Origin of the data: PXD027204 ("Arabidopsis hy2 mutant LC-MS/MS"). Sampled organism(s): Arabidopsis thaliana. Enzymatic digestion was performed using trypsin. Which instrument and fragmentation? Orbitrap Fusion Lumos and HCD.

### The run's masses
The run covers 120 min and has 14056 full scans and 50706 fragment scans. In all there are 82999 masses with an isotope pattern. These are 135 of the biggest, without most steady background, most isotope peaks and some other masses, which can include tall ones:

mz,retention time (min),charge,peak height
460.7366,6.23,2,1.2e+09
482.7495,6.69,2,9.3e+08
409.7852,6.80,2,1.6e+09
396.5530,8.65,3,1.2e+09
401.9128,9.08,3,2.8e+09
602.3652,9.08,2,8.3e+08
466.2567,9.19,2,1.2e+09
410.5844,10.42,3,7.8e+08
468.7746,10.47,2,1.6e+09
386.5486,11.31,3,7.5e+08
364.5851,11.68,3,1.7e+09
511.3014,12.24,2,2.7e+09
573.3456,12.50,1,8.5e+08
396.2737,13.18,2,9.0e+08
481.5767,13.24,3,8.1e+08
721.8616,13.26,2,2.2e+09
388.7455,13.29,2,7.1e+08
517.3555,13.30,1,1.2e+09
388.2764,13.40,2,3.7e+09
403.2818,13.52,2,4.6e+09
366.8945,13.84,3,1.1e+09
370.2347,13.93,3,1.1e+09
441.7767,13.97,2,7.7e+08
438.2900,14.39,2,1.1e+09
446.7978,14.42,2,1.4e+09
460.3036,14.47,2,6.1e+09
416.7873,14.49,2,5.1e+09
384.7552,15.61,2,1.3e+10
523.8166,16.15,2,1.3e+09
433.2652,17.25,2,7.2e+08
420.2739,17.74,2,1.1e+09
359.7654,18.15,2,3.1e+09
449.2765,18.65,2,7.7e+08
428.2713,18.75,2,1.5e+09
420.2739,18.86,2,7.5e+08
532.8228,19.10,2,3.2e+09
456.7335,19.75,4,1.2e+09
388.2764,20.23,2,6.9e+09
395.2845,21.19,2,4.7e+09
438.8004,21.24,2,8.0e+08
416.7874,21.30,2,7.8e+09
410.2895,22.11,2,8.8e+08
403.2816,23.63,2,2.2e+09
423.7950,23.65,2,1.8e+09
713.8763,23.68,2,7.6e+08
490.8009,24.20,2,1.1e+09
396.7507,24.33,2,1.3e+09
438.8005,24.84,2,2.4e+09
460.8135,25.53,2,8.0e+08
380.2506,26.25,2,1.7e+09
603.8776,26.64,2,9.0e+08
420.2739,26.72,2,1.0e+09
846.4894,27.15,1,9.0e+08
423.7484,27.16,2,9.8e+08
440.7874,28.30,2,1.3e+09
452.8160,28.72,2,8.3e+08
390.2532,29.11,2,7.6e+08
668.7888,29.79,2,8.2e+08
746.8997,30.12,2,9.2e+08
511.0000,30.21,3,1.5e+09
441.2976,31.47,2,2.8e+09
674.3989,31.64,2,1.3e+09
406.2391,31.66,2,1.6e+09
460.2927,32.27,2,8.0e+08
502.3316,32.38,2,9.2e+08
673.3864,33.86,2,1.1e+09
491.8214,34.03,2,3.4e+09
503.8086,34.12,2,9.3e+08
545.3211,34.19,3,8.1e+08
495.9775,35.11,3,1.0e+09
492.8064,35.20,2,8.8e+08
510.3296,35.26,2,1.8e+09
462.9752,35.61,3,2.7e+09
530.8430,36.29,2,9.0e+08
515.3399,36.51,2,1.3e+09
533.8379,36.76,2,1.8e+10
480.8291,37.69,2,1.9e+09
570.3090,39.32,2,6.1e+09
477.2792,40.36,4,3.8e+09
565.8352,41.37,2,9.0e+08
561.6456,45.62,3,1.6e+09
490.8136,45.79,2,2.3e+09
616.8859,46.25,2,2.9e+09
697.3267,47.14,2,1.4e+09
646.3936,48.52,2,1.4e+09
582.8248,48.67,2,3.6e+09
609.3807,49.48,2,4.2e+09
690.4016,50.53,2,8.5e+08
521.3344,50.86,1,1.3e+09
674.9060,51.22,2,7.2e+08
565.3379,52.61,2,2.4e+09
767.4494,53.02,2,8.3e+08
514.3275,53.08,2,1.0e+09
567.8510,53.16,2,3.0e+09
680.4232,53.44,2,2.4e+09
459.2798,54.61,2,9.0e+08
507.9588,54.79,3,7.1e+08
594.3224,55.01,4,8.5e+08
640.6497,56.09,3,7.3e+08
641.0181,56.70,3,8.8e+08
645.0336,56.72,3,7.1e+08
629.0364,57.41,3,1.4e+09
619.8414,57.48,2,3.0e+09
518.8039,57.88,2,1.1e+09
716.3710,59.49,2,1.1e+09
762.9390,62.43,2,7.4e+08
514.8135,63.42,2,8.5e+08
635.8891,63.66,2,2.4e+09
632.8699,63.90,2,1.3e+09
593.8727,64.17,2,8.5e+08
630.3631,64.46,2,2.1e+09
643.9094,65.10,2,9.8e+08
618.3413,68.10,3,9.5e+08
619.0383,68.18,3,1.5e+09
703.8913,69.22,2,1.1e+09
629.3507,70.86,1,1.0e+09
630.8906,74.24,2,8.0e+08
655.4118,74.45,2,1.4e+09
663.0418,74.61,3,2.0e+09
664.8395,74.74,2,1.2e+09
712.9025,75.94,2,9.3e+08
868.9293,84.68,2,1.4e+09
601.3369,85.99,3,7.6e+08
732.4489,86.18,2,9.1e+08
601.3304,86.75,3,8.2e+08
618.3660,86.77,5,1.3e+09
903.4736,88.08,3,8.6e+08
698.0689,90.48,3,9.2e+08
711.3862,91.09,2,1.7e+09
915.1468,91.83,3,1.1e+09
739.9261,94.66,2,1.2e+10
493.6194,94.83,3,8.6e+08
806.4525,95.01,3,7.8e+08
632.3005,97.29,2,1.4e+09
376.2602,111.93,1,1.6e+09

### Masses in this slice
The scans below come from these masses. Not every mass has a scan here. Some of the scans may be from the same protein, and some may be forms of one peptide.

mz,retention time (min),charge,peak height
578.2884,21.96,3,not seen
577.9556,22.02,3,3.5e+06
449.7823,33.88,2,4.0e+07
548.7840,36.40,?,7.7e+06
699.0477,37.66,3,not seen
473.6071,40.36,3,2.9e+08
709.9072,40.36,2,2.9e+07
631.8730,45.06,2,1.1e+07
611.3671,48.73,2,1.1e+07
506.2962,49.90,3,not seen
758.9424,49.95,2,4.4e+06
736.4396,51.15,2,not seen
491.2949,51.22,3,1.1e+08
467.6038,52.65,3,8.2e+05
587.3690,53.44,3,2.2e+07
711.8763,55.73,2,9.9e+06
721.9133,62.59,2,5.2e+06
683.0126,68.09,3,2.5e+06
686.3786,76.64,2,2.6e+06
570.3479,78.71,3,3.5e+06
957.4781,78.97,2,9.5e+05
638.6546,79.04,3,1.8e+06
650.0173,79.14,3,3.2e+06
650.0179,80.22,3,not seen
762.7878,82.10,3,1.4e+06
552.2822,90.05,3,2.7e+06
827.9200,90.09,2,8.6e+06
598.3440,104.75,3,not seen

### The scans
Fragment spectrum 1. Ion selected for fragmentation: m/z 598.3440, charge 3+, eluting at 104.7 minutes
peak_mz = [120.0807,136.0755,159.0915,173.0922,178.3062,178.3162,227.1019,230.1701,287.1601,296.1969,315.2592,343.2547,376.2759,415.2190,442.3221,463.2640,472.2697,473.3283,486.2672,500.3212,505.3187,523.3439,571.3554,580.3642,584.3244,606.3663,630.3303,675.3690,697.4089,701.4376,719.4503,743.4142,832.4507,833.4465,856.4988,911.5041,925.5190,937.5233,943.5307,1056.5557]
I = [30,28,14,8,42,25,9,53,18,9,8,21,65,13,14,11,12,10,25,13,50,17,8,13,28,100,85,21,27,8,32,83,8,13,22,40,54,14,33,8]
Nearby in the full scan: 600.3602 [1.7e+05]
Sequence: [TMT6plex]-AEAEILSMLTEK[TMT6plex], 99%
Source protein: DNA mismatch repair protein MutS, type 2 (MJP23.7, F4JYU0)
Ions assigned: 230.17 tag ion, 376.28 y1, 505.32 y2, 606.37 y3, 630.33 b4, 701.44 y4-H2O, 719.45 y4, 743.41 b5, 856.50 b6, 925.52 b7-H2O, 937.52 y6, 943.53 b7, 1056.56 b8-H2O

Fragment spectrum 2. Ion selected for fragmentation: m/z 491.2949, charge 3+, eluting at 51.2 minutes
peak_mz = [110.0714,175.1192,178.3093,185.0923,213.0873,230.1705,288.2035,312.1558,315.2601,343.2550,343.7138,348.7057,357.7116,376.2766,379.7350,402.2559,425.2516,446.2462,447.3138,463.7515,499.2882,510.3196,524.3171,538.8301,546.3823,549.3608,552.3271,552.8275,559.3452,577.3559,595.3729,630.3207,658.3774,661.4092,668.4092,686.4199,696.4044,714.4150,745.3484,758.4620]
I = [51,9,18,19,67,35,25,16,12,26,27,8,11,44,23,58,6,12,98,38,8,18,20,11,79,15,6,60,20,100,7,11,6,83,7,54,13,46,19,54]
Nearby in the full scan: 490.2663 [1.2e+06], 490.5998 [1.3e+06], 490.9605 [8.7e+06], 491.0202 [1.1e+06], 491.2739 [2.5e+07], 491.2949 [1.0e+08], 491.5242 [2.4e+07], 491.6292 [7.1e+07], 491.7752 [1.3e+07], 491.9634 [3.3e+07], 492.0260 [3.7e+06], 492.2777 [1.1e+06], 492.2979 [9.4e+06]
Sequence: [TMT6plex]-IFSHPDVAK[TMT6plex], 99%
Source protein: Glutamine synthetase cytosolic isozyme 1-3 (GLN1-3, Q9LVI8)
Ions assigned: 110.07 imm. H, 185.09 int. PD-CO, 213.09 int. PD, 230.17 tag ion, 312.16 int. PDV, 315.26 a1, 343.26 b1, 348.71 b4-H2O(2+), 357.71 b4(2+), 376.28 y1, 379.74 y5(2+), 447.31 y2, 463.75 b6(2+), 546.38 y3, 549.36 a3, 559.35 b3-H2O, 577.36 b3, 661.41 y4, 686.42 a4, 696.40 b4-H2O, 714.42 b4, 758.46 y5

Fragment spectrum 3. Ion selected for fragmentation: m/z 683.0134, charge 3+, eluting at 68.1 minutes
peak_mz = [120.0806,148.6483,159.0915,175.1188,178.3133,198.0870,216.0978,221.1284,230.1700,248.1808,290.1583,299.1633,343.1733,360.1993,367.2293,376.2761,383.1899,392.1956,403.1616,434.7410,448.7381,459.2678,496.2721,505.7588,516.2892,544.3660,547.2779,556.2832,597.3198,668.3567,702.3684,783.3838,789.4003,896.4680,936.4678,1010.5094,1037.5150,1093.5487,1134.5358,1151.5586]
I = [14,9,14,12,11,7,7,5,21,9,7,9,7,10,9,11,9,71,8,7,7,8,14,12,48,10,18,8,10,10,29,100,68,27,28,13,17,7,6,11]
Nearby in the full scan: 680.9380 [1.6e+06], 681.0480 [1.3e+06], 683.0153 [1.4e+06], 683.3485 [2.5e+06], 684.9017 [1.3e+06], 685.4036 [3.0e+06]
Sequence: [TMT6plex]-HETADINTFSWGVANR, 99%
Source protein: Glutamine synthetase cytosolic isozyme 1-3 (GLN1-3, Q9LVI8)
Ions assigned: 120.08 imm. F, 159.09 imm. W, 175.12 y1, 198.09 int. NT-H2O, 216.10 int. NT, 230.17 tag ion, 290.16 b3-H2O(2+), 299.16 b3(2+), 343.17 y3-NH3, 360.20 y3, 367.23 b1, 383.19 b5-H2O(2+), 392.20 b5(2+), 448.74 b6(2+), 459.27 y4, 496.27 b2, 505.76 b7(2+), 516.29 y5, 547.28 b8-H2O(2+), 556.28 b8(2+), 597.32 b3, 668.36 b4, 702.37 y6, 783.38 b5, 789.40 y7, 896.47 b6, 936.47 y8, 1010.51 b7, 1037.52 y9, 1093.55 b8-H2O, 1134.54 y10-NH3, 1151.56 y10

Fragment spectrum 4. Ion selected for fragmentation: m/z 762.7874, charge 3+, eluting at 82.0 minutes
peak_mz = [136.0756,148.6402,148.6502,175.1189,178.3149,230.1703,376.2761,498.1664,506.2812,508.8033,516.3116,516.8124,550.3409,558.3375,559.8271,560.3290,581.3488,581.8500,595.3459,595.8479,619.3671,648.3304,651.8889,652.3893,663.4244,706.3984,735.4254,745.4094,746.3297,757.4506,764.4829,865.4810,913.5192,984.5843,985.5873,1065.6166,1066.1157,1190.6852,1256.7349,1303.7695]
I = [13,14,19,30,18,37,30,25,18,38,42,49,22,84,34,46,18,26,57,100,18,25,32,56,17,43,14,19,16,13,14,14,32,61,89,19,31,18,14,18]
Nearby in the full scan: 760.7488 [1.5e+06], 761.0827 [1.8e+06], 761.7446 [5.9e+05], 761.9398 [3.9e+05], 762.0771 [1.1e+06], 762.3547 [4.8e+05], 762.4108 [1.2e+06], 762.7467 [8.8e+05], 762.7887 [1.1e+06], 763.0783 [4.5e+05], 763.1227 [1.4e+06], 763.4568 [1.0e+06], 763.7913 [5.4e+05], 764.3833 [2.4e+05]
Sequence: [TMT6plex]-K[TMT6plex]VTEDSALPANLLTTVR, 90%
Source protein: hypothetical protein (AT9943_LOCUS11431, A0A7G2EML3)
Ions assigned: 175.12 y1, 230.17 tag ion, 516.31 b5(2+), 516.81 b5(2+) M+1, 559.83 b6(2+), 560.33 b6(2+) M+1, 595.35 b7(2+), 619.37 y12-H2O(2+), 651.89 b8(2+), 984.58 y9

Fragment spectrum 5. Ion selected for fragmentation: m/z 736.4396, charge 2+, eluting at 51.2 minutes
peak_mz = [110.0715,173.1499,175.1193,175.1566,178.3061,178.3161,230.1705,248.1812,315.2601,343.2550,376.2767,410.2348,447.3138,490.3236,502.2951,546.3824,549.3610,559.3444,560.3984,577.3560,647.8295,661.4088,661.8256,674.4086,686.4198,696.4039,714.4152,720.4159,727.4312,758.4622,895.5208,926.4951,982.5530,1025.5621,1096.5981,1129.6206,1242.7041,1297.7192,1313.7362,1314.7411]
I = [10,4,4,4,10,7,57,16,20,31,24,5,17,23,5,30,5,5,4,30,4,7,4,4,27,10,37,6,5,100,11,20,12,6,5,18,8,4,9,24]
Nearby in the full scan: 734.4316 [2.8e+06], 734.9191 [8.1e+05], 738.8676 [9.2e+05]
The same neutral mass as scan 2, in a different charge state and at about the same time. Shared peaks include scan 2's b1, b3, b4, y1, y2, y3, y4 and y5.
Sequence: [TMT6plex]-IFSHPDVAK[TMT6plex], 99%
Source protein: Glutamine synthetase cytosolic isozyme 1-3 (GLN1-3, Q9LVI8)
Ions assigned: 110.07 imm. H, 230.17 tag ion, 315.26 a1, 343.26 b1, 376.28 y1, 447.31 y2, 490.32 b2, 546.38 y3, 549.36 a3, 559.34 b3-H2O, 577.36 b3, 661.41 y4, 686.42 a4, 696.40 b4-H2O, 714.42 b4, 727.43 p-H2O(2+), 758.46 y5, 895.52 y6, 926.50 b6, 982.55 y7, 1025.56 b7, 1096.60 b8, 1129.62 y8

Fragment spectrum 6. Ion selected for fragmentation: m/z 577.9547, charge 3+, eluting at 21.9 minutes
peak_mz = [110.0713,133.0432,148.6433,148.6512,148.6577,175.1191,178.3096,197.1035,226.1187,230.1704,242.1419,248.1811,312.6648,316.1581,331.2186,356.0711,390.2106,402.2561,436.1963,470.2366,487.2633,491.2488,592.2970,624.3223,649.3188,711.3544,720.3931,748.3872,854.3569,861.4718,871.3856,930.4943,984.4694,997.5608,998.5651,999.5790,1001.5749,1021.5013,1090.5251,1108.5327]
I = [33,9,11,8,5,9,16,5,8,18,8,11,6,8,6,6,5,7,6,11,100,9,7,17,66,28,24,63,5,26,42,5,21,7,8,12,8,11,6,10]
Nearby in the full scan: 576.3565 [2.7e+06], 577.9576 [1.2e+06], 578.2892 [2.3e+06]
Sequence: [TMT6plex]-TC[Carbamidomethyl]TGVLC[Carbamidomethyl]SHPQSR, 99%
Source protein: ABC transporter F family member 1 (ABCF1, Q9FJH6)
Ions assigned: 110.07 imm. H, 133.04 imm. C(cam), 175.12 y1, 226.12 int. PQ, 230.17 tag ion, 312.66 y5(2+), 331.22 b1, 390.21 y3, 436.20 y7(2+), 470.24 y4-NH3, 487.26 y4, 491.25 b2, 592.30 b3, 624.32 y5, 649.32 b4, 711.35 y6, 720.39 a5, 748.39 b5, 854.36 y7-NH3, 861.47 b6, 871.39 y7, 984.47 y8, 1021.50 b7, 1090.53 b8-H2O, 1108.53 b8

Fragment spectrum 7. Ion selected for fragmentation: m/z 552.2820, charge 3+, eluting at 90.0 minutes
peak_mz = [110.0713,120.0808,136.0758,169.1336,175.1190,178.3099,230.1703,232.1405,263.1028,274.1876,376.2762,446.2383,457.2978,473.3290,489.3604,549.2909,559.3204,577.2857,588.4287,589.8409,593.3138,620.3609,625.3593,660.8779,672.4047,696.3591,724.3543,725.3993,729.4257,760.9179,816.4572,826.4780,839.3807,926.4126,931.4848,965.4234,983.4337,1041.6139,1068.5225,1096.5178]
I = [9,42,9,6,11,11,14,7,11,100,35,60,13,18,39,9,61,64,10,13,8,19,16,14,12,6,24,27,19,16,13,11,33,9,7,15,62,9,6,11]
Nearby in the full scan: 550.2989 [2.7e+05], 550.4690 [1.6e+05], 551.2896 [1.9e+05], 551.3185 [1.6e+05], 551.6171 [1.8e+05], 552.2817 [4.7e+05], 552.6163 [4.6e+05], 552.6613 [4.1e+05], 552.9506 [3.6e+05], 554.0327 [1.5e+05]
Sequence: [TMT6plex]-DTMFDSGLLGDVR, 99%
Source protein: Uncharacterized protein (C24_LOCUS5509, A0A5S9WTI5)
Ions assigned: 120.08 imm. F, 175.12 y1, 230.17 tag ion, 263.10 int. FD, 274.19 y2, 549.29 a3, 559.32 y5, 577.29 b3, 672.40 y6, 696.36 a4, 724.35 b4, 729.43 y7, 816.46 y8, 839.38 b5, 926.41 b6, 931.48 y9, 965.42 b7-H2O, 983.43 b7, 1068.52 a8, 1096.52 b8

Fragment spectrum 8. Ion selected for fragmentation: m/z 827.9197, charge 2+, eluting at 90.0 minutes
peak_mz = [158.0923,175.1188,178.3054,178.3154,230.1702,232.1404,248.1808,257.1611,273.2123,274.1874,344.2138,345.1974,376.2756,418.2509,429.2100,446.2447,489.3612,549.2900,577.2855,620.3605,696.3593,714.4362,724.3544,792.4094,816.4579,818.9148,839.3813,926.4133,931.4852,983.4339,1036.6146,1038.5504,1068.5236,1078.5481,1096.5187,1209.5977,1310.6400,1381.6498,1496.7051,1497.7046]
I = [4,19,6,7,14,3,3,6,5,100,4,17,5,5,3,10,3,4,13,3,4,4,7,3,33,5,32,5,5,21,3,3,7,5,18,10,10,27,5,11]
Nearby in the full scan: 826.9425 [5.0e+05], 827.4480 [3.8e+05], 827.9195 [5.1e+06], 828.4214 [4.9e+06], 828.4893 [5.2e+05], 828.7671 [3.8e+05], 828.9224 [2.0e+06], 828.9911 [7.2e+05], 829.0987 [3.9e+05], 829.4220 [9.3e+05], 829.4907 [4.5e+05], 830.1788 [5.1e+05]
The same neutral mass as scan 7, in a different charge state and at about the same time. The peaks in common include scan 7's b5, b6, b7, b8, y1, y2, y8 and y9.
Sequence: [TMT6plex]-DTMFDSGLLGDVR, 99%
Source protein: Uncharacterized protein (C24_LOCUS5509, A0A5S9WTI5)
Ions assigned: 158.09 y1-NH3, 175.12 y1, 230.17 tag ion, 257.16 y2-NH3, 274.19 y2, 345.20 b1, 418.25 a2, 429.21 y4-NH3, 446.24 b2, 549.29 a3, 577.29 b3, 696.36 a4, 724.35 b4, 816.46 y8, 818.91 p-H2O(2+), 839.38 b5, 926.41 b6, 931.49 y9, 983.43 b7, 1068.52 a8, 1078.55 y10, 1096.52 b8, 1209.60 b9, 1310.64 y12, 1381.65 b11

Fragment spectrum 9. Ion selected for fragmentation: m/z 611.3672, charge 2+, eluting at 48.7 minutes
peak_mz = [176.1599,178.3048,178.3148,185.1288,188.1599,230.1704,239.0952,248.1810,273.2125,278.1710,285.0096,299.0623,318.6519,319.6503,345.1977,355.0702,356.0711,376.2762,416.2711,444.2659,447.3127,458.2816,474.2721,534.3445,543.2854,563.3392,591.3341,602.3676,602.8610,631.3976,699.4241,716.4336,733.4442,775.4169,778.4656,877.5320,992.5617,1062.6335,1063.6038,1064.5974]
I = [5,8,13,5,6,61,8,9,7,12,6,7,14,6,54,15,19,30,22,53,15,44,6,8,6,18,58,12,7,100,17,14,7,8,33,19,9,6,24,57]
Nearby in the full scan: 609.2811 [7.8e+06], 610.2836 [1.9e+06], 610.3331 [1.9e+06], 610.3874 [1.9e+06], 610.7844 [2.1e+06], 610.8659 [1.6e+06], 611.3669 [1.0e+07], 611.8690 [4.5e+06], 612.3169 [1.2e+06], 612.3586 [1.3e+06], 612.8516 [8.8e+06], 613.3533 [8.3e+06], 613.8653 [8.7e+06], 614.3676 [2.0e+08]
Sequence: [TMT6plex]-DVFPSAK[TMT6plex], 99%
Source protein: Protein STRICTOSIDINE SYNTHASE-LIKE 10 (SSL10, Q4V3D9)
Ions assigned: 230.17 tag ion, 345.20 b1, 376.28 y1, 416.27 a2, 444.27 b2, 447.31 y2, 534.34 y3, 563.34 a3, 591.33 b3, 631.40 y4, 775.42 b5, 778.47 y5, 877.53 y6

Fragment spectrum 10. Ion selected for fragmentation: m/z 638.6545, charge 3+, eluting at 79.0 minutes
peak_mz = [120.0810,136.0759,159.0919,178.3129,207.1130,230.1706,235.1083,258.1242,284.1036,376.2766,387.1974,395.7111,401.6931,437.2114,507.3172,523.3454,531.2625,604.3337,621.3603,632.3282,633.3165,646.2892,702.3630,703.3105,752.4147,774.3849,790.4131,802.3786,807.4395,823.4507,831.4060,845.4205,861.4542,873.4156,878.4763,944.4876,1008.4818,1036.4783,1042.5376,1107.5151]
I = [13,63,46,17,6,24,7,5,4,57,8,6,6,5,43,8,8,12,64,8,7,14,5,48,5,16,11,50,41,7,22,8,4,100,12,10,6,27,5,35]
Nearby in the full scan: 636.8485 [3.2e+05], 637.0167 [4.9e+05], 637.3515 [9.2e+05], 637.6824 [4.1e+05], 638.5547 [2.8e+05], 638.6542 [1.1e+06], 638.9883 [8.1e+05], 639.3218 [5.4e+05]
Sequence: [TMT6plex]-EGDN[Deamidated]GVAYAWNMK[TMT6plex], 99%
Source protein: hypothetical protein (AT9943_LOCUS11431, A0A7G2EML3)
Ions assigned: 136.08 imm. Y, 159.09 imm. W, 207.11 int. AY-CO, 230.17 tag ion, 235.11 int. AY, 258.12 int. AW, 376.28 y1, 395.71 y4-NH3(2+), 507.32 y2, 531.26 b3, 604.33 y3-NH3, 621.36 y3, 646.29 b4, 703.31 b5, 774.38 a6, 790.41 y4-NH3, 802.38 b6, 807.44 y4, 845.42 a7, 861.45 y5-NH3, 873.42 b7, 878.48 y5, 1008.48 a8, 1036.48 b8, 1107.52 b9

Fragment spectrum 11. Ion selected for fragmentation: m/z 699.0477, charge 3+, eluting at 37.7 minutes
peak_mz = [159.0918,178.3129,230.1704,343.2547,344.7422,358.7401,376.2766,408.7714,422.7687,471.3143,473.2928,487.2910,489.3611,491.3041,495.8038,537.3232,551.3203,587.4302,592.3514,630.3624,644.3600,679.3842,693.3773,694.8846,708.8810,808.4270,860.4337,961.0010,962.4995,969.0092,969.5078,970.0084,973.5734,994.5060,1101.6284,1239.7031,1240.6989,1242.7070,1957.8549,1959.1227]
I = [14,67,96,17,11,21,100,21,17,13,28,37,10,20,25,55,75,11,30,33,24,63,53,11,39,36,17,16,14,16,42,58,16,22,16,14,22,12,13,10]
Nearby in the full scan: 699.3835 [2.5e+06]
Sequence: [TMT6plex]-K[TMT6plex]EQEQWESTDK[TMT6plex], 99%
Source protein: Vacuolar protein sorting-associated protein 36 (VPS36, Q9FF81)
Ions assigned: 159.09 imm. W, 230.17 tag ion, 358.74 b2(2+), 376.28 y1, 422.77 b3(2+), 473.29 y2-H2O, 487.29 b4(2+), 491.30 y2, 551.32 b5(2+), 587.43 b1, 592.35 y3, 644.36 b6(2+), 679.38 y4, 693.38 p-NH3(3+), 708.88 b7(2+), 808.43 y5, 860.43 b10(2+), 973.57 b4, 994.51 y6, 1101.63 b5

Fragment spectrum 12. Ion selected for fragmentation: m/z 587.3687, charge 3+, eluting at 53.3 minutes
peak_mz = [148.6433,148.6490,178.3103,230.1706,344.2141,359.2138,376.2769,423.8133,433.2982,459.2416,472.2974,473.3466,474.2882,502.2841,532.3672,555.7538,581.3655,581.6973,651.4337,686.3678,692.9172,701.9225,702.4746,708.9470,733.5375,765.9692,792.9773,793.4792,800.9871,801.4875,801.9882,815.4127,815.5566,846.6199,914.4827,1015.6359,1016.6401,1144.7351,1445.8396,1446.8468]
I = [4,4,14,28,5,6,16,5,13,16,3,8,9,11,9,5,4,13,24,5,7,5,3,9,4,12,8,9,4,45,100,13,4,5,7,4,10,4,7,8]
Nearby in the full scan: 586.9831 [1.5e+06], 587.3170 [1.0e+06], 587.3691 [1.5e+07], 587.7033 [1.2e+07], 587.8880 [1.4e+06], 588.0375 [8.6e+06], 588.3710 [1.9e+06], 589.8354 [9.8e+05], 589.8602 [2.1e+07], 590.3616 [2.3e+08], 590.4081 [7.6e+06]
Sequence: [TMT6plex]-NDGGLEVIK[TMT6plex]K[TMT6plex], 99%
Source protein: Glutamine synthetase cytosolic isozyme 1-3 (GLN1-3, Q9LVI8)
Ions assigned: 230.17 tag ion, 344.21 b1, 376.28 y1, 423.81 y3(2+), 459.24 b2, 473.35 y4(2+), 581.37 p-H2O(3+), 581.70 p-NH3(3+), 651.43 y8(2+), 686.37 b5, 692.92 b9(2+), 708.95 y9(2+), 733.54 y2, 815.41 b6, 846.62 y3, 914.48 b7

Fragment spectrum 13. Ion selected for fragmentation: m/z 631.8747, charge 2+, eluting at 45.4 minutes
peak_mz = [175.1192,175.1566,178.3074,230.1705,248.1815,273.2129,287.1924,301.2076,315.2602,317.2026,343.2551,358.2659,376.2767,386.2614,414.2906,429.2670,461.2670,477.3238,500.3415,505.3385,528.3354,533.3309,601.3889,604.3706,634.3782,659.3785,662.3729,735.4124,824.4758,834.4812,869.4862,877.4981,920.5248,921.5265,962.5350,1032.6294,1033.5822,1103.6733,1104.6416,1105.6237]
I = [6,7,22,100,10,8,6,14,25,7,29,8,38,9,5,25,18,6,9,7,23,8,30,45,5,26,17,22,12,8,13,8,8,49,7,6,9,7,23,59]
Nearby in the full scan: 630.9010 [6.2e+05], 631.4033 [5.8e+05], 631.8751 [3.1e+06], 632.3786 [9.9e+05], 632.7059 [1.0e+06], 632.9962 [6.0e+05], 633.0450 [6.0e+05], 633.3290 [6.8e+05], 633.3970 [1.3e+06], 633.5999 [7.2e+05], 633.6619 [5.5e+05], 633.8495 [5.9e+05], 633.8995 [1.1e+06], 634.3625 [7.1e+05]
Sequence: [TMT6plex]-AQVMPMK[TMT6plex], 99%
Source protein: ABC transporter F family member 1 (ABCF1, Q9FJH6)
Ions assigned: 230.17 tag ion, 273.21 a1, 301.21 b1, 358.27 y1-H2O, 376.28 y1, 429.27 b2, 500.34 a3, 528.34 b3, 604.37 y3, 659.38 b4, 735.41 y4, 834.48 y5, 962.54 y6
Apparently also in the isolation window: [TMT6plex]-GVFEPQK[TMT6plex], 2+, precursor 631.88. Ions: 386.26 b2, 533.33 b3, 601.39 y3, 662.37 b4, 877.50 y5

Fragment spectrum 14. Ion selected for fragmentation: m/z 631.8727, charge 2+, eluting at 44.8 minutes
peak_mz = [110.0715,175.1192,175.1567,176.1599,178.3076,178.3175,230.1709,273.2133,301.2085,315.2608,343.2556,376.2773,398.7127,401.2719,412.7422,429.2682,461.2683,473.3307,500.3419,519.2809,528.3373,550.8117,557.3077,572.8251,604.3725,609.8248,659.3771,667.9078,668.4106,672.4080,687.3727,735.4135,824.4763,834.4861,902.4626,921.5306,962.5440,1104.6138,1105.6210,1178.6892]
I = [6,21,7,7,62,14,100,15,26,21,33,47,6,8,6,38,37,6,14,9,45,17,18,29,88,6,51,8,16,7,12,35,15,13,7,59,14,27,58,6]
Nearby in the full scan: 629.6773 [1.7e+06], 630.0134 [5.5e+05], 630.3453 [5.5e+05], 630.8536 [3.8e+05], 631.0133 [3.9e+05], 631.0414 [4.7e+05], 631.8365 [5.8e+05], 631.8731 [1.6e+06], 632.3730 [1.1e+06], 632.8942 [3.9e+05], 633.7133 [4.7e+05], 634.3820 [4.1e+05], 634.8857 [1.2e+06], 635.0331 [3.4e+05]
Same precursor as scan 13. Shared peaks include that scan's b2, b3, b4, y1, y3, y4, y5 and y6.
Sequence: [TMT6plex]-AQVMPMK[TMT6plex], 99%
Source protein: ABC transporter F family member 1 (ABCF1, Q9FJH6)
Ions assigned: 230.17 tag ion, 273.21 a1, 301.21 b1, 376.28 y1, 401.27 a2, 429.27 b2, 500.34 a3, 528.34 b3, 604.37 y3, 659.38 b4, 735.41 y4, 834.49 y5, 962.54 y6

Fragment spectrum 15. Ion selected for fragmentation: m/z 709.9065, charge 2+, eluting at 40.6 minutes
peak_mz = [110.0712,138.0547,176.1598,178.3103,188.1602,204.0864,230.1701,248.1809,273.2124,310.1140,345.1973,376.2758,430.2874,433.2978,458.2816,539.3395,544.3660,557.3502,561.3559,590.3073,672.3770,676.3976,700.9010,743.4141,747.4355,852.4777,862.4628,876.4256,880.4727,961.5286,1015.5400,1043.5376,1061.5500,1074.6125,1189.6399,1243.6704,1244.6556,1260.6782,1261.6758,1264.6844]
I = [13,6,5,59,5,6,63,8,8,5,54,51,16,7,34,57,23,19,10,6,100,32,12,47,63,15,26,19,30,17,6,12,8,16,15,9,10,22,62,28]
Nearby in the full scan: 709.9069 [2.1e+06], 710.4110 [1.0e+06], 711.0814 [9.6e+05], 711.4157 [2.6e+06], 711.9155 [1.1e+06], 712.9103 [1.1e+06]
Sequence: [TMT6plex]-DIVDAHYK[TMT6plex], 99%
Source protein: Glutamine synthetase cytosolic isozyme 1-3 (GLN1-3, Q9LVI8) (or a close relative)
Ions assigned: 110.07 imm. H, 230.17 tag ion, 345.20 b1, 376.28 y1, 430.29 a2, 458.28 b2, 539.34 y2, 557.35 b3, 672.38 b4, 676.40 y3, 700.90 p-H2O(2+), 743.41 b5, 747.44 y4, 852.48 a6, 862.46 y5, 880.47 b6, 961.53 y6, 1015.54 a7, 1043.54 b7, 1074.61 y7

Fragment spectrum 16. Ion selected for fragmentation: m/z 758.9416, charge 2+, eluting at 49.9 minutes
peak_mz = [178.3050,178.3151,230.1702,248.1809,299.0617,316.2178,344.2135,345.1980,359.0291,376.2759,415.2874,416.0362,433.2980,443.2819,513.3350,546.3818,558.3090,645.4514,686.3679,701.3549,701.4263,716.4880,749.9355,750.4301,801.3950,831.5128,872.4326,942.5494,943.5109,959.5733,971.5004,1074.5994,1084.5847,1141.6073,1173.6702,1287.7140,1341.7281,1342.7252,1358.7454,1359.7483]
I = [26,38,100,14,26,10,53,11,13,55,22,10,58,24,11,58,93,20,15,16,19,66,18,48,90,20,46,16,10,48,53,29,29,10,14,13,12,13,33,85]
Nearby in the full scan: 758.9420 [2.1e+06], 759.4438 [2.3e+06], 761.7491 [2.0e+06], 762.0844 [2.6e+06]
Sequence: [TMT6plex]-NVDQDAVLGK[TMT6plex], 99%
Source protein: Ribosome production factor 2 homolog (At3g23620, Q9LUG5)
Ions assigned: 230.17 tag ion, 316.22 a1, 344.21 b1, 376.28 y1, 415.29 a2, 433.30 y2, 443.28 b2, 546.38 y3, 558.31 b3, 645.45 y4, 686.37 b4, 716.49 y5, 749.94 p-H2O(2+), 750.43 p-NH3(2+), 801.40 b5, 831.51 y6, 872.43 b6, 942.55 y7-NH3, 943.51 a7, 959.57 y7, 971.50 b7, 1074.60 y8, 1084.58 b8, 1141.61 b9, 1173.67 y9

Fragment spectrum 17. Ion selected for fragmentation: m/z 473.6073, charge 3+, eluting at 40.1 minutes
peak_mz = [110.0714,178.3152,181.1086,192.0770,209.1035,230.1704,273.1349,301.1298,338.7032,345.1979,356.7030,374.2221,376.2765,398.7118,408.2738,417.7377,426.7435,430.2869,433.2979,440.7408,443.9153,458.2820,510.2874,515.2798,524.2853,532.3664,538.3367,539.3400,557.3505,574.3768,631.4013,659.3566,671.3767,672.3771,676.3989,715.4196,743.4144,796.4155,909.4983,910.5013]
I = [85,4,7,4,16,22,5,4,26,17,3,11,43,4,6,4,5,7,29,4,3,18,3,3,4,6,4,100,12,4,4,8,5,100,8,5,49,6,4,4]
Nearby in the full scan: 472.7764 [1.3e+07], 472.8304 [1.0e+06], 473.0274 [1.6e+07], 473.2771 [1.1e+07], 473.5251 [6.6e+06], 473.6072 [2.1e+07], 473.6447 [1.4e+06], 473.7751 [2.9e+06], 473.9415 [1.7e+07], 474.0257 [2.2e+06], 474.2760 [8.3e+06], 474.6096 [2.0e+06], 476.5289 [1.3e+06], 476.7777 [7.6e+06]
Same neutral mass as scan 15, at another charge. The peaks in common include that scan's b1, b2, b3, b4, b5, y1, y2 and y3.
Sequence: [TMT6plex]-DIVDAHYK[TMT6plex], 99%
Source protein: Glutamine synthetase cytosolic isozyme 1-3 (GLN1-3, Q9LVI8) (or a close relative)
Ions assigned: 110.07 imm. H, 181.11 int. AH-CO, 209.10 int. AH, 230.17 tag ion, 273.13 int. HY-CO, 301.13 int. HY, 338.70 y3(2+), 345.20 b1, 374.22 y4(2+), 376.28 y1, 430.29 a2, 440.74 b6(2+), 458.28 b2, 539.34 y2, 557.35 b3, 672.38 b4, 676.40 y3, 715.42 a5, 743.41 b5

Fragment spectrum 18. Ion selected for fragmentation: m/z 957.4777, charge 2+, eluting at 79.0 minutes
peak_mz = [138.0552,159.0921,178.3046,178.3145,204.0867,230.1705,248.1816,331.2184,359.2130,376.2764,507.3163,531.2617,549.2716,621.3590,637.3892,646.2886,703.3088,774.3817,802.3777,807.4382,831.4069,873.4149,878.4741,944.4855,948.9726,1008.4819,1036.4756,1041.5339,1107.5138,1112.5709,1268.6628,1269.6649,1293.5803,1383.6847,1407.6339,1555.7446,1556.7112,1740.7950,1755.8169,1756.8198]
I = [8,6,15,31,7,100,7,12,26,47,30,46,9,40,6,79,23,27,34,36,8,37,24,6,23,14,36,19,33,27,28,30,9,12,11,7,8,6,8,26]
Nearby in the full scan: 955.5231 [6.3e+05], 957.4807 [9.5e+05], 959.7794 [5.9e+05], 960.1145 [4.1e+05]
Same neutral mass as scan 10, at another charge and at about the same time. Shared peaks include that scan's b7, b8, b9, y1, y2, y3, y4 and y5.
Sequence: [TMT6plex]-EGDN[Deamidated]GVAYAWNMK[TMT6plex], 99%
Source protein: hypothetical protein (AT9943_LOCUS11431, A0A7G2EML3)
Ions assigned: 159.09 imm. W, 230.17 tag ion, 331.22 a1, 359.21 b1, 376.28 y1, 507.32 y2, 531.26 b3, 621.36 y3, 646.29 b4, 703.31 b5, 774.38 a6, 802.38 b6, 807.44 y4, 873.41 b7, 878.47 y5, 948.97 p-NH3(2+), 1008.48 a8, 1036.48 b8, 1041.53 y6, 1107.51 b9, 1112.57 y7, 1268.66 y9, 1269.66 y9 M+1, 1293.58 b10, 1383.68 y10, 1407.63 b11, 1555.74 y12

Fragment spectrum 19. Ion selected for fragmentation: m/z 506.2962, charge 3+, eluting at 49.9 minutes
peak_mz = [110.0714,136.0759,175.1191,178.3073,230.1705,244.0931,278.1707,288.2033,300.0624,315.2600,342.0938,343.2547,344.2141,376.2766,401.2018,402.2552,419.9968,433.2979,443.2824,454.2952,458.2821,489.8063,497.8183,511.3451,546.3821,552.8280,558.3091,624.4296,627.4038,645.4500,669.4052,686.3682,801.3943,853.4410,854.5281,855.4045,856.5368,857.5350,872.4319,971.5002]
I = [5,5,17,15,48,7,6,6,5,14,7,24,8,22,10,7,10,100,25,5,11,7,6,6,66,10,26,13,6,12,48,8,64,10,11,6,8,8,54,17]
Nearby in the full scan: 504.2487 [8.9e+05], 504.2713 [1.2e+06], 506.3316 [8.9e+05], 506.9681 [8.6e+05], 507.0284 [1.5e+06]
Same neutral mass as scan 16, at another charge and at about the same time. The peaks in common include scan 16's b4, b5, b6, b7, y1, y2, y3 and y4.
Sequence: [TMT6plex]-NVDQDAVLGK[TMT6plex], 99%
Source protein: Ribosome production factor 2 homolog (At3g23620, Q9LUG5)
Ions assigned: 230.17 tag ion, 244.09 int. DQ, 344.21 b1, 376.28 y1, 433.30 y2, 443.28 b2, 546.38 y3, 558.31 b3, 645.45 y4, 686.37 b4, 801.39 b5, 855.40 b6-NH3, 872.43 b6, 971.50 b7

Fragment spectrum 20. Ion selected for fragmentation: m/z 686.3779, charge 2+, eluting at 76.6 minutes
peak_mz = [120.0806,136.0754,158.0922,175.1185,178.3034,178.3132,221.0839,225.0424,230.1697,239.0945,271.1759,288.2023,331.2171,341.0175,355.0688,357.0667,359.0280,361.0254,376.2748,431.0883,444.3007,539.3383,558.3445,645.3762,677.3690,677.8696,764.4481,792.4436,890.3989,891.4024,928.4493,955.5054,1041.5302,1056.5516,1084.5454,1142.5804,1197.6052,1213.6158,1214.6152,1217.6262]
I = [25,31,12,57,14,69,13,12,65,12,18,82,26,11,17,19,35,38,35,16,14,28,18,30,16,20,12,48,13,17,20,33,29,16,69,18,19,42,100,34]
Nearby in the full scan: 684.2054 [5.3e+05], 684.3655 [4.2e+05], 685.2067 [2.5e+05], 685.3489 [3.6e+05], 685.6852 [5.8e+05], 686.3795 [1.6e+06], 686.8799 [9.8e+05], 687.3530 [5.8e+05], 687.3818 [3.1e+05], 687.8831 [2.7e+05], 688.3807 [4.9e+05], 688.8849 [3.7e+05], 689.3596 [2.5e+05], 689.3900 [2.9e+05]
Sequence: [TMT6plex]-TLNSFYELR, 99%
Source protein: CYP706A6 (AXX17_At4g13850, A0A178V0L4)
Ions assigned: 120.08 imm. F, 136.08 imm. Y, 158.09 y1-NH3, 175.12 y1, 230.17 tag ion, 271.18 y2-NH3, 288.20 y2, 331.22 b1, 444.30 b2, 558.34 b3, 645.38 b4, 677.37 p-H2O(2+), 677.87 p-H2O(2+) M+1, 764.45 a5, 792.44 b5, 928.45 y7, 955.51 b6, 1041.53 y8, 1056.55 a7, 1084.55 b7

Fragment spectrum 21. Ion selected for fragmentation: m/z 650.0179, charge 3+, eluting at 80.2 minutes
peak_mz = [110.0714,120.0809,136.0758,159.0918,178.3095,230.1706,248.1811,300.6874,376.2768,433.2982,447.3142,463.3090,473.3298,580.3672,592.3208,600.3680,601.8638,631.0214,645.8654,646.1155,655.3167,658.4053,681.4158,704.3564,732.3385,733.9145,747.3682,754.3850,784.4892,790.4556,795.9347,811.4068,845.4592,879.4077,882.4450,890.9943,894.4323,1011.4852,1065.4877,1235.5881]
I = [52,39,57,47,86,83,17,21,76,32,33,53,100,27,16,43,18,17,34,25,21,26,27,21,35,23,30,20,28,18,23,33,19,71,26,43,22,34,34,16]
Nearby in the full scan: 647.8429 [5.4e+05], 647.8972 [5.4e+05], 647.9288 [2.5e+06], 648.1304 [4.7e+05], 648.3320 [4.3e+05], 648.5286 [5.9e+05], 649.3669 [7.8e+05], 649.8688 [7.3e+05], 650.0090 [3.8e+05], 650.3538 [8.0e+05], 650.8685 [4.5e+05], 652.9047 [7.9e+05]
Sequence: [TMT6plex]-NSN[Deamidated]GEFWVALHSK[TMT6plex], 80%; [TMT6plex]-N[Deamidated]SNGEFWVALHSK[TMT6plex], 20%
Too few site-determining ions to place the modification firmly.
Source protein: Protein STRICTOSIDINE SYNTHASE-LIKE 10 (SSL10, Q4V3D9)
Ions assigned (best match): 110.07 imm. H, 120.08 imm. F, 159.09 imm. W, 230.17 tag ion, 300.69 y3(2+), 376.28 y1, 463.31 y2, 600.37 y3, 732.34 b5, 784.49 y5, 879.41 b6, 1065.49 b7, 1235.59 b9

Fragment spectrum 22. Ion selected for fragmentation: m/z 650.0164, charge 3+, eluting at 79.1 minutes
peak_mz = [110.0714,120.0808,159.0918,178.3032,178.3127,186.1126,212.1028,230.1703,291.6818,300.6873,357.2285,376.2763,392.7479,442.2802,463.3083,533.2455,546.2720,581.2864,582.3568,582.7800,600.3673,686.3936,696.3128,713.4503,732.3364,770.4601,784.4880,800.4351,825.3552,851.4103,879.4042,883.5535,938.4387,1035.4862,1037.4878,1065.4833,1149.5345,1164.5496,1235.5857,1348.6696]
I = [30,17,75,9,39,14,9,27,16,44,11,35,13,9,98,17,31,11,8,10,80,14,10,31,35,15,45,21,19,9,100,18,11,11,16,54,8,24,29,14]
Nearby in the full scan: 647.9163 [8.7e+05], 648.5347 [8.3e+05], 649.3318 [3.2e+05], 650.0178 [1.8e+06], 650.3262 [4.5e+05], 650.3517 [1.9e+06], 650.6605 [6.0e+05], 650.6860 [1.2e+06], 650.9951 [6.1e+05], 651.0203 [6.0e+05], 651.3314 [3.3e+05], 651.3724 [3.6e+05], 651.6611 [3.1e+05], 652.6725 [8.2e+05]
Sequence: [TMT6plex]-NSN[Deamidated]GEFWVALHSK[TMT6plex], 75%; [TMT6plex]-N[Deamidated]SNGEFWVALHSK[TMT6plex], 20%
Too few site-determining ions to place the modification firmly.
Source protein: Protein STRICTOSIDINE SYNTHASE-LIKE 10 (SSL10, Q4V3D9)
Ions assigned (best match): 110.07 imm. H, 120.08 imm. F, 159.09 imm. W, 230.17 tag ion, 291.68 y3-H2O(2+), 300.69 y3(2+), 357.23 y4(2+), 376.28 y1, 392.75 y5(2+), 442.28 y6(2+), 463.31 y2, 546.27 b3, 582.36 y3-H2O, 600.37 y3, 713.45 y4, 732.34 b5, 784.49 y5, 851.41 a6, 879.40 b6, 883.55 y6, 1037.49 a7, 1065.48 b7, 1164.55 b8, 1235.59 b9, 1348.67 b10

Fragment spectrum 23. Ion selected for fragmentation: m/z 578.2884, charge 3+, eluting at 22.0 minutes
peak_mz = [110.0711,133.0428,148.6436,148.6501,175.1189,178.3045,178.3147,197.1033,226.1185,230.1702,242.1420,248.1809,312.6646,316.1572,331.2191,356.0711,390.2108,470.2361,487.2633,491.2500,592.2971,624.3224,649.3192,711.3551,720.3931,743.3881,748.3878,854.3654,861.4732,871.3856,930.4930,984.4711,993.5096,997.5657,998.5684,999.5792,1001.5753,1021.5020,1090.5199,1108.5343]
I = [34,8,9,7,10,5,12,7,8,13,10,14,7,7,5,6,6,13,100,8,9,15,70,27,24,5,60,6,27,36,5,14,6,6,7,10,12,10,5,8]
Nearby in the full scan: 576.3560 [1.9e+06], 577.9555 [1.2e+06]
Sequence: [TMT6plex]-TC[Carbamidomethyl]TGVLC[Carbamidomethyl]SHPQSR picked at isotope +1, 99%
Source protein: ABC transporter F family member 1 (ABCF1, Q9FJH6)
Ions assigned: 110.07 imm. H, 133.04 imm. C(cam), 175.12 y1, 226.12 int. PQ, 230.17 tag ion, 312.66 y5(2+), 331.22 b1, 390.21 y3, 470.24 y4-NH3, 487.26 y4, 491.25 b2, 592.30 b3, 624.32 y5, 649.32 b4, 711.36 y6, 720.39 a5, 748.39 b5, 854.37 y7-NH3, 861.47 b6, 871.39 y7, 984.47 y8, 993.51 a7, 1021.50 b7, 1090.52 b8-H2O, 1108.53 b8

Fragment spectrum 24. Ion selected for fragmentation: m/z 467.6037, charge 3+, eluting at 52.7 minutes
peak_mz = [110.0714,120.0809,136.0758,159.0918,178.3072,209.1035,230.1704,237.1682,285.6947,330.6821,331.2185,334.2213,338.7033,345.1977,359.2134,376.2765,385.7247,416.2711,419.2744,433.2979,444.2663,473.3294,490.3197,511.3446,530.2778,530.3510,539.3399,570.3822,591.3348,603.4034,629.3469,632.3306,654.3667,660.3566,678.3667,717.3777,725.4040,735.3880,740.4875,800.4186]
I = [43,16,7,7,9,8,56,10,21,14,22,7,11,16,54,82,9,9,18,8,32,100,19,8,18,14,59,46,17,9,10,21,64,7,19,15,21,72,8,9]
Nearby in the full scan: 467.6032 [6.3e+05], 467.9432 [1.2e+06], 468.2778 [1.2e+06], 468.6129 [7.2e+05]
Compared with scan 15, the neutral mass is about 18.01 Da lighter. Recurring here: scan 15's b1, y1 and y2. Moved by the same mass: scan 15's b4 to 654.37, b5 to 725.40.
Sequence: [TMT6plex]-DIVD[Dehydrated]AHYK[TMT6plex], 85%
Source protein: Glutamine synthetase cytosolic isozyme 1-3 (GLN1-3, Q9LVI8) (or a close relative)
Ions assigned: 110.07 imm. H, 136.08 imm. Y, 230.17 tag ion, 338.70 y3(2+), 345.20 b1, 376.28 y1, 539.34 y2, 654.37 b4, 725.40 b5

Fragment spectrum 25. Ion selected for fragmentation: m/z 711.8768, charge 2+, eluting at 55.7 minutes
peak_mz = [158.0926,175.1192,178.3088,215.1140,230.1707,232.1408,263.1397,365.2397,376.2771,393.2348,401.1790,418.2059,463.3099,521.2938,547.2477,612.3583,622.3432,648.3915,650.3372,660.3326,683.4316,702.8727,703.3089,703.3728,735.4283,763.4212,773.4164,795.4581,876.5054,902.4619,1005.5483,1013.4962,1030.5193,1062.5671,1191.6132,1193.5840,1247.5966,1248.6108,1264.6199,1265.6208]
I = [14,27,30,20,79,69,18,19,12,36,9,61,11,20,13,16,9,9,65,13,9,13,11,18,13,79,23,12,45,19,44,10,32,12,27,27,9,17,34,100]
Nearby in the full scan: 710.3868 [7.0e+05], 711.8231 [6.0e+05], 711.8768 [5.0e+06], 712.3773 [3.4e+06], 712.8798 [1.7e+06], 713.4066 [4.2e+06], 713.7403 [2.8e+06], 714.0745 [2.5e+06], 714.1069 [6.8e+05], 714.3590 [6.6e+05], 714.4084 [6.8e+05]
Sequence: [TMT6plex]-YQEIIEGEGR, 99%
Source protein: Peptidyl-prolyl cis-trans isomerase FKBP16-1, chloroplastic (FKBP16-1, Q944B0)
Ions assigned: 158.09 y1-NH3, 175.12 y1, 215.11 y2-NH3, 230.17 tag ion, 232.14 y2, 365.24 a1, 393.23 b1, 401.18 y4-NH3, 418.21 y4, 521.29 b2, 547.25 y5, 622.34 a3, 650.34 b3, 660.33 y6, 702.87 p-H2O(2+), 703.37 p-H2O(2+) M+1, 735.43 a4, 763.42 b4, 773.42 y7, 876.51 b5, 902.46 y8, 1005.55 b6, 1013.50 y9-NH3, 1030.52 y9, 1062.57 b7, 1191.61 b8

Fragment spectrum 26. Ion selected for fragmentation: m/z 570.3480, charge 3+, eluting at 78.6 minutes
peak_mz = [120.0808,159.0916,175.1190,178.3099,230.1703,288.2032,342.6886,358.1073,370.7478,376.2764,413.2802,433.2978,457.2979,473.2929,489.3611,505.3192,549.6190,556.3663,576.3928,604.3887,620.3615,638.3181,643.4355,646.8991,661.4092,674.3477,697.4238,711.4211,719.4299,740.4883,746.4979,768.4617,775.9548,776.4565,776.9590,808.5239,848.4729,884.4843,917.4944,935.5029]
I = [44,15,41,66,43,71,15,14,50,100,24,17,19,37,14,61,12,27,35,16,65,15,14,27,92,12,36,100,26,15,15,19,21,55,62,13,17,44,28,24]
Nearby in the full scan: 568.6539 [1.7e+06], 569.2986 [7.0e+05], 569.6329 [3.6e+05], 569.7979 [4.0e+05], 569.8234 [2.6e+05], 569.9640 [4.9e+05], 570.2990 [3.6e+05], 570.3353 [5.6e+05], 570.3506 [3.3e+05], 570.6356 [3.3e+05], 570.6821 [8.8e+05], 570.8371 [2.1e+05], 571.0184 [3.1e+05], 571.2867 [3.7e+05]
Sequence: [TMT6plex]-LNVLRPQLEELR, 98%
Source protein: Mitochondrial inner membrane protein OXA1-like (OXA1L, Q9SKD3)
Ions assigned: 175.12 y1, 230.17 tag ion, 288.20 y2, 413.28 b5(2+), 457.30 b2, 556.37 b3, 646.90 b9(2+), 711.42 b10(2+), 808.52 b5-NH3, 884.48 y7

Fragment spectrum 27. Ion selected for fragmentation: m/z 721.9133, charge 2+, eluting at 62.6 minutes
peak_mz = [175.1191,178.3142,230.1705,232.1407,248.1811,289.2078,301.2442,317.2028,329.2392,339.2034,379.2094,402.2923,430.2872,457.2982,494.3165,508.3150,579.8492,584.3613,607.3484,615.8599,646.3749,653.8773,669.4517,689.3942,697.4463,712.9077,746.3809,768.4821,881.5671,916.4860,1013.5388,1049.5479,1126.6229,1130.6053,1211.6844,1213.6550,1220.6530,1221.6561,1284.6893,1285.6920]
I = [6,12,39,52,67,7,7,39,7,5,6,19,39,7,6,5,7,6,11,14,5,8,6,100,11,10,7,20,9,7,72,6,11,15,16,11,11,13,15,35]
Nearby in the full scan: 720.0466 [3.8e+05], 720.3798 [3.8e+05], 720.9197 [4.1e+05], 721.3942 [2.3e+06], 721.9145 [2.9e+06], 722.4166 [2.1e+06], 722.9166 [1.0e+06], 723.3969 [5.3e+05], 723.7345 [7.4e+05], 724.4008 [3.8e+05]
Sequence: [TMT6plex]-SLPGLAISQDGR, 99%
Source protein: T24P13.14 (Q9LQX6)
Ions assigned: 175.12 y1, 230.17 tag ion, 232.14 y2, 289.21 a1, 317.20 b1, 339.20 int. PGLA, 402.29 a2, 430.29 b2, 584.36 b4, 669.45 a5, 697.45 b5, 712.91 p-H2O(2+), 746.38 y7, 768.48 b6, 881.57 b7, 916.49 y9, 1013.54 y10, 1126.62 y11, 1211.68 b10

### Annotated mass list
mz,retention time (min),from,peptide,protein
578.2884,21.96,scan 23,[TMT6plex]-TC[Carbamidomethyl]TGVLC[Carbamidomethyl]SHPQSR picked at isotope +1,ABCF1
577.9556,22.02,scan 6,[TMT6plex]-TC[Carbamidomethyl]TGVLC[Carbamidomethyl]SHPQSR,ABCF1
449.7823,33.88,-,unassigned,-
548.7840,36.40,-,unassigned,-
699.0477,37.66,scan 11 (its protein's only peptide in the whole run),[TMT6plex]-K[TMT6plex]EQEQWESTDK[TMT6plex],VPS36 (rests on one peptide)
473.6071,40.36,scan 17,[TMT6plex]-DIVDAHYK[TMT6plex],GLN1-3 (or a close relative)
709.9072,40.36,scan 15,[TMT6plex]-DIVDAHYK[TMT6plex],GLN1-3 (or a close relative)
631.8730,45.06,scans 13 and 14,[TMT6plex]-AQVMPMK[TMT6plex],ABCF1
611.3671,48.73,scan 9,[TMT6plex]-DVFPSAK[TMT6plex],SSL10
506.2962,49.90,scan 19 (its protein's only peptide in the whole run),[TMT6plex]-NVDQDAVLGK[TMT6plex],At3g23620 (rests on one peptide)
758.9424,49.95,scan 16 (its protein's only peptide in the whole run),[TMT6plex]-NVDQDAVLGK[TMT6plex],At3g23620 (rests on one peptide)
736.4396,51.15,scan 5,[TMT6plex]-IFSHPDVAK[TMT6plex],GLN1-3
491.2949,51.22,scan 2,[TMT6plex]-IFSHPDVAK[TMT6plex],GLN1-3
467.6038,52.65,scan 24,[TMT6plex]-DIVD[Dehydrated]AHYK[TMT6plex],GLN1-3 (or a close relative)
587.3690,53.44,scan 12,[TMT6plex]-NDGGLEVIK[TMT6plex]K[TMT6plex],GLN1-3
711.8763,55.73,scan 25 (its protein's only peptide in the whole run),[TMT6plex]-YQEIIEGEGR,FKBP16-1 (rests on one peptide)
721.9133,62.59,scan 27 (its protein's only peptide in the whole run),[TMT6plex]-SLPGLAISQDGR,T24P13.14 (Q9LQX6) (rests on one peptide)
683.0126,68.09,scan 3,[TMT6plex]-HETADINTFSWGVANR,GLN1-3
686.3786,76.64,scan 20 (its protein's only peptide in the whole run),[TMT6plex]-TLNSFYELR,CYP706A6 (A0A178V0L4) (rests on one peptide)
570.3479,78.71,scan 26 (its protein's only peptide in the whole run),[TMT6plex]-LNVLRPQLEELR,OXA1L (rests on one peptide)
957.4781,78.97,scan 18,[TMT6plex]-EGDN[Deamidated]GVAYAWNMK[TMT6plex],hypothetical protein (A0A7G2EML3)
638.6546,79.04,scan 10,[TMT6plex]-EGDN[Deamidated]GVAYAWNMK[TMT6plex],hypothetical protein (A0A7G2EML3)
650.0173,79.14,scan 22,[TMT6plex]-NSN[Deamidated]GEFWVALHSK[TMT6plex] (site uncertain),SSL10
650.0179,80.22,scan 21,[TMT6plex]-NSN[Deamidated]GEFWVALHSK[TMT6plex] (site uncertain),SSL10
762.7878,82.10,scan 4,[TMT6plex]-K[TMT6plex]VTEDSALPANLLTTVR,hypothetical protein (A0A7G2EML3)
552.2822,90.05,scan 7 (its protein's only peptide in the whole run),[TMT6plex]-DTMFDSGLLGDVR,Uncharacterized protein (A0A5S9WTI5) (rests on one peptide)
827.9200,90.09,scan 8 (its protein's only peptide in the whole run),[TMT6plex]-DTMFDSGLLGDVR,Uncharacterized protein (A0A5S9WTI5) (rests on one peptide)
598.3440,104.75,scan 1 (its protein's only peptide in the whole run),[TMT6plex]-AEAEILSMLTEK[TMT6plex],MJP23.7 (rests on one peptide)

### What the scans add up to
- Scans 2, 3, 5, 12, 15, 17 and 24: 4 peptides of Glutamine synthetase cytosolic isozyme 1-3 (GLN1-3, Q9LVI8). These scans cover residues 113-121, 170-177, 259-268 and 296-311 of its 354 residues. 1 of the peptides could also come from a close relative.
- Scans 4, 10 and 18: 2 peptides of hypothetical protein (AT9943_LOCUS11431, A0A7G2EML3). These scans cover residues 381-393 and 637-653 of its 788 residues.
- Scans 6, 13, 14 and 23: 2 peptides of ABC transporter F family member 1 (ABCF1, Q9FJH6). These scans cover residues 55-67 and 491-497 of its 595 residues.
- Scans 9, 21 and 22: 2 peptides of Protein STRICTOSIDINE SYNTHASE-LIKE 10 (SSL10, Q4V3D9). These scans cover residues 41-47 and 272-284 of its 374 residues.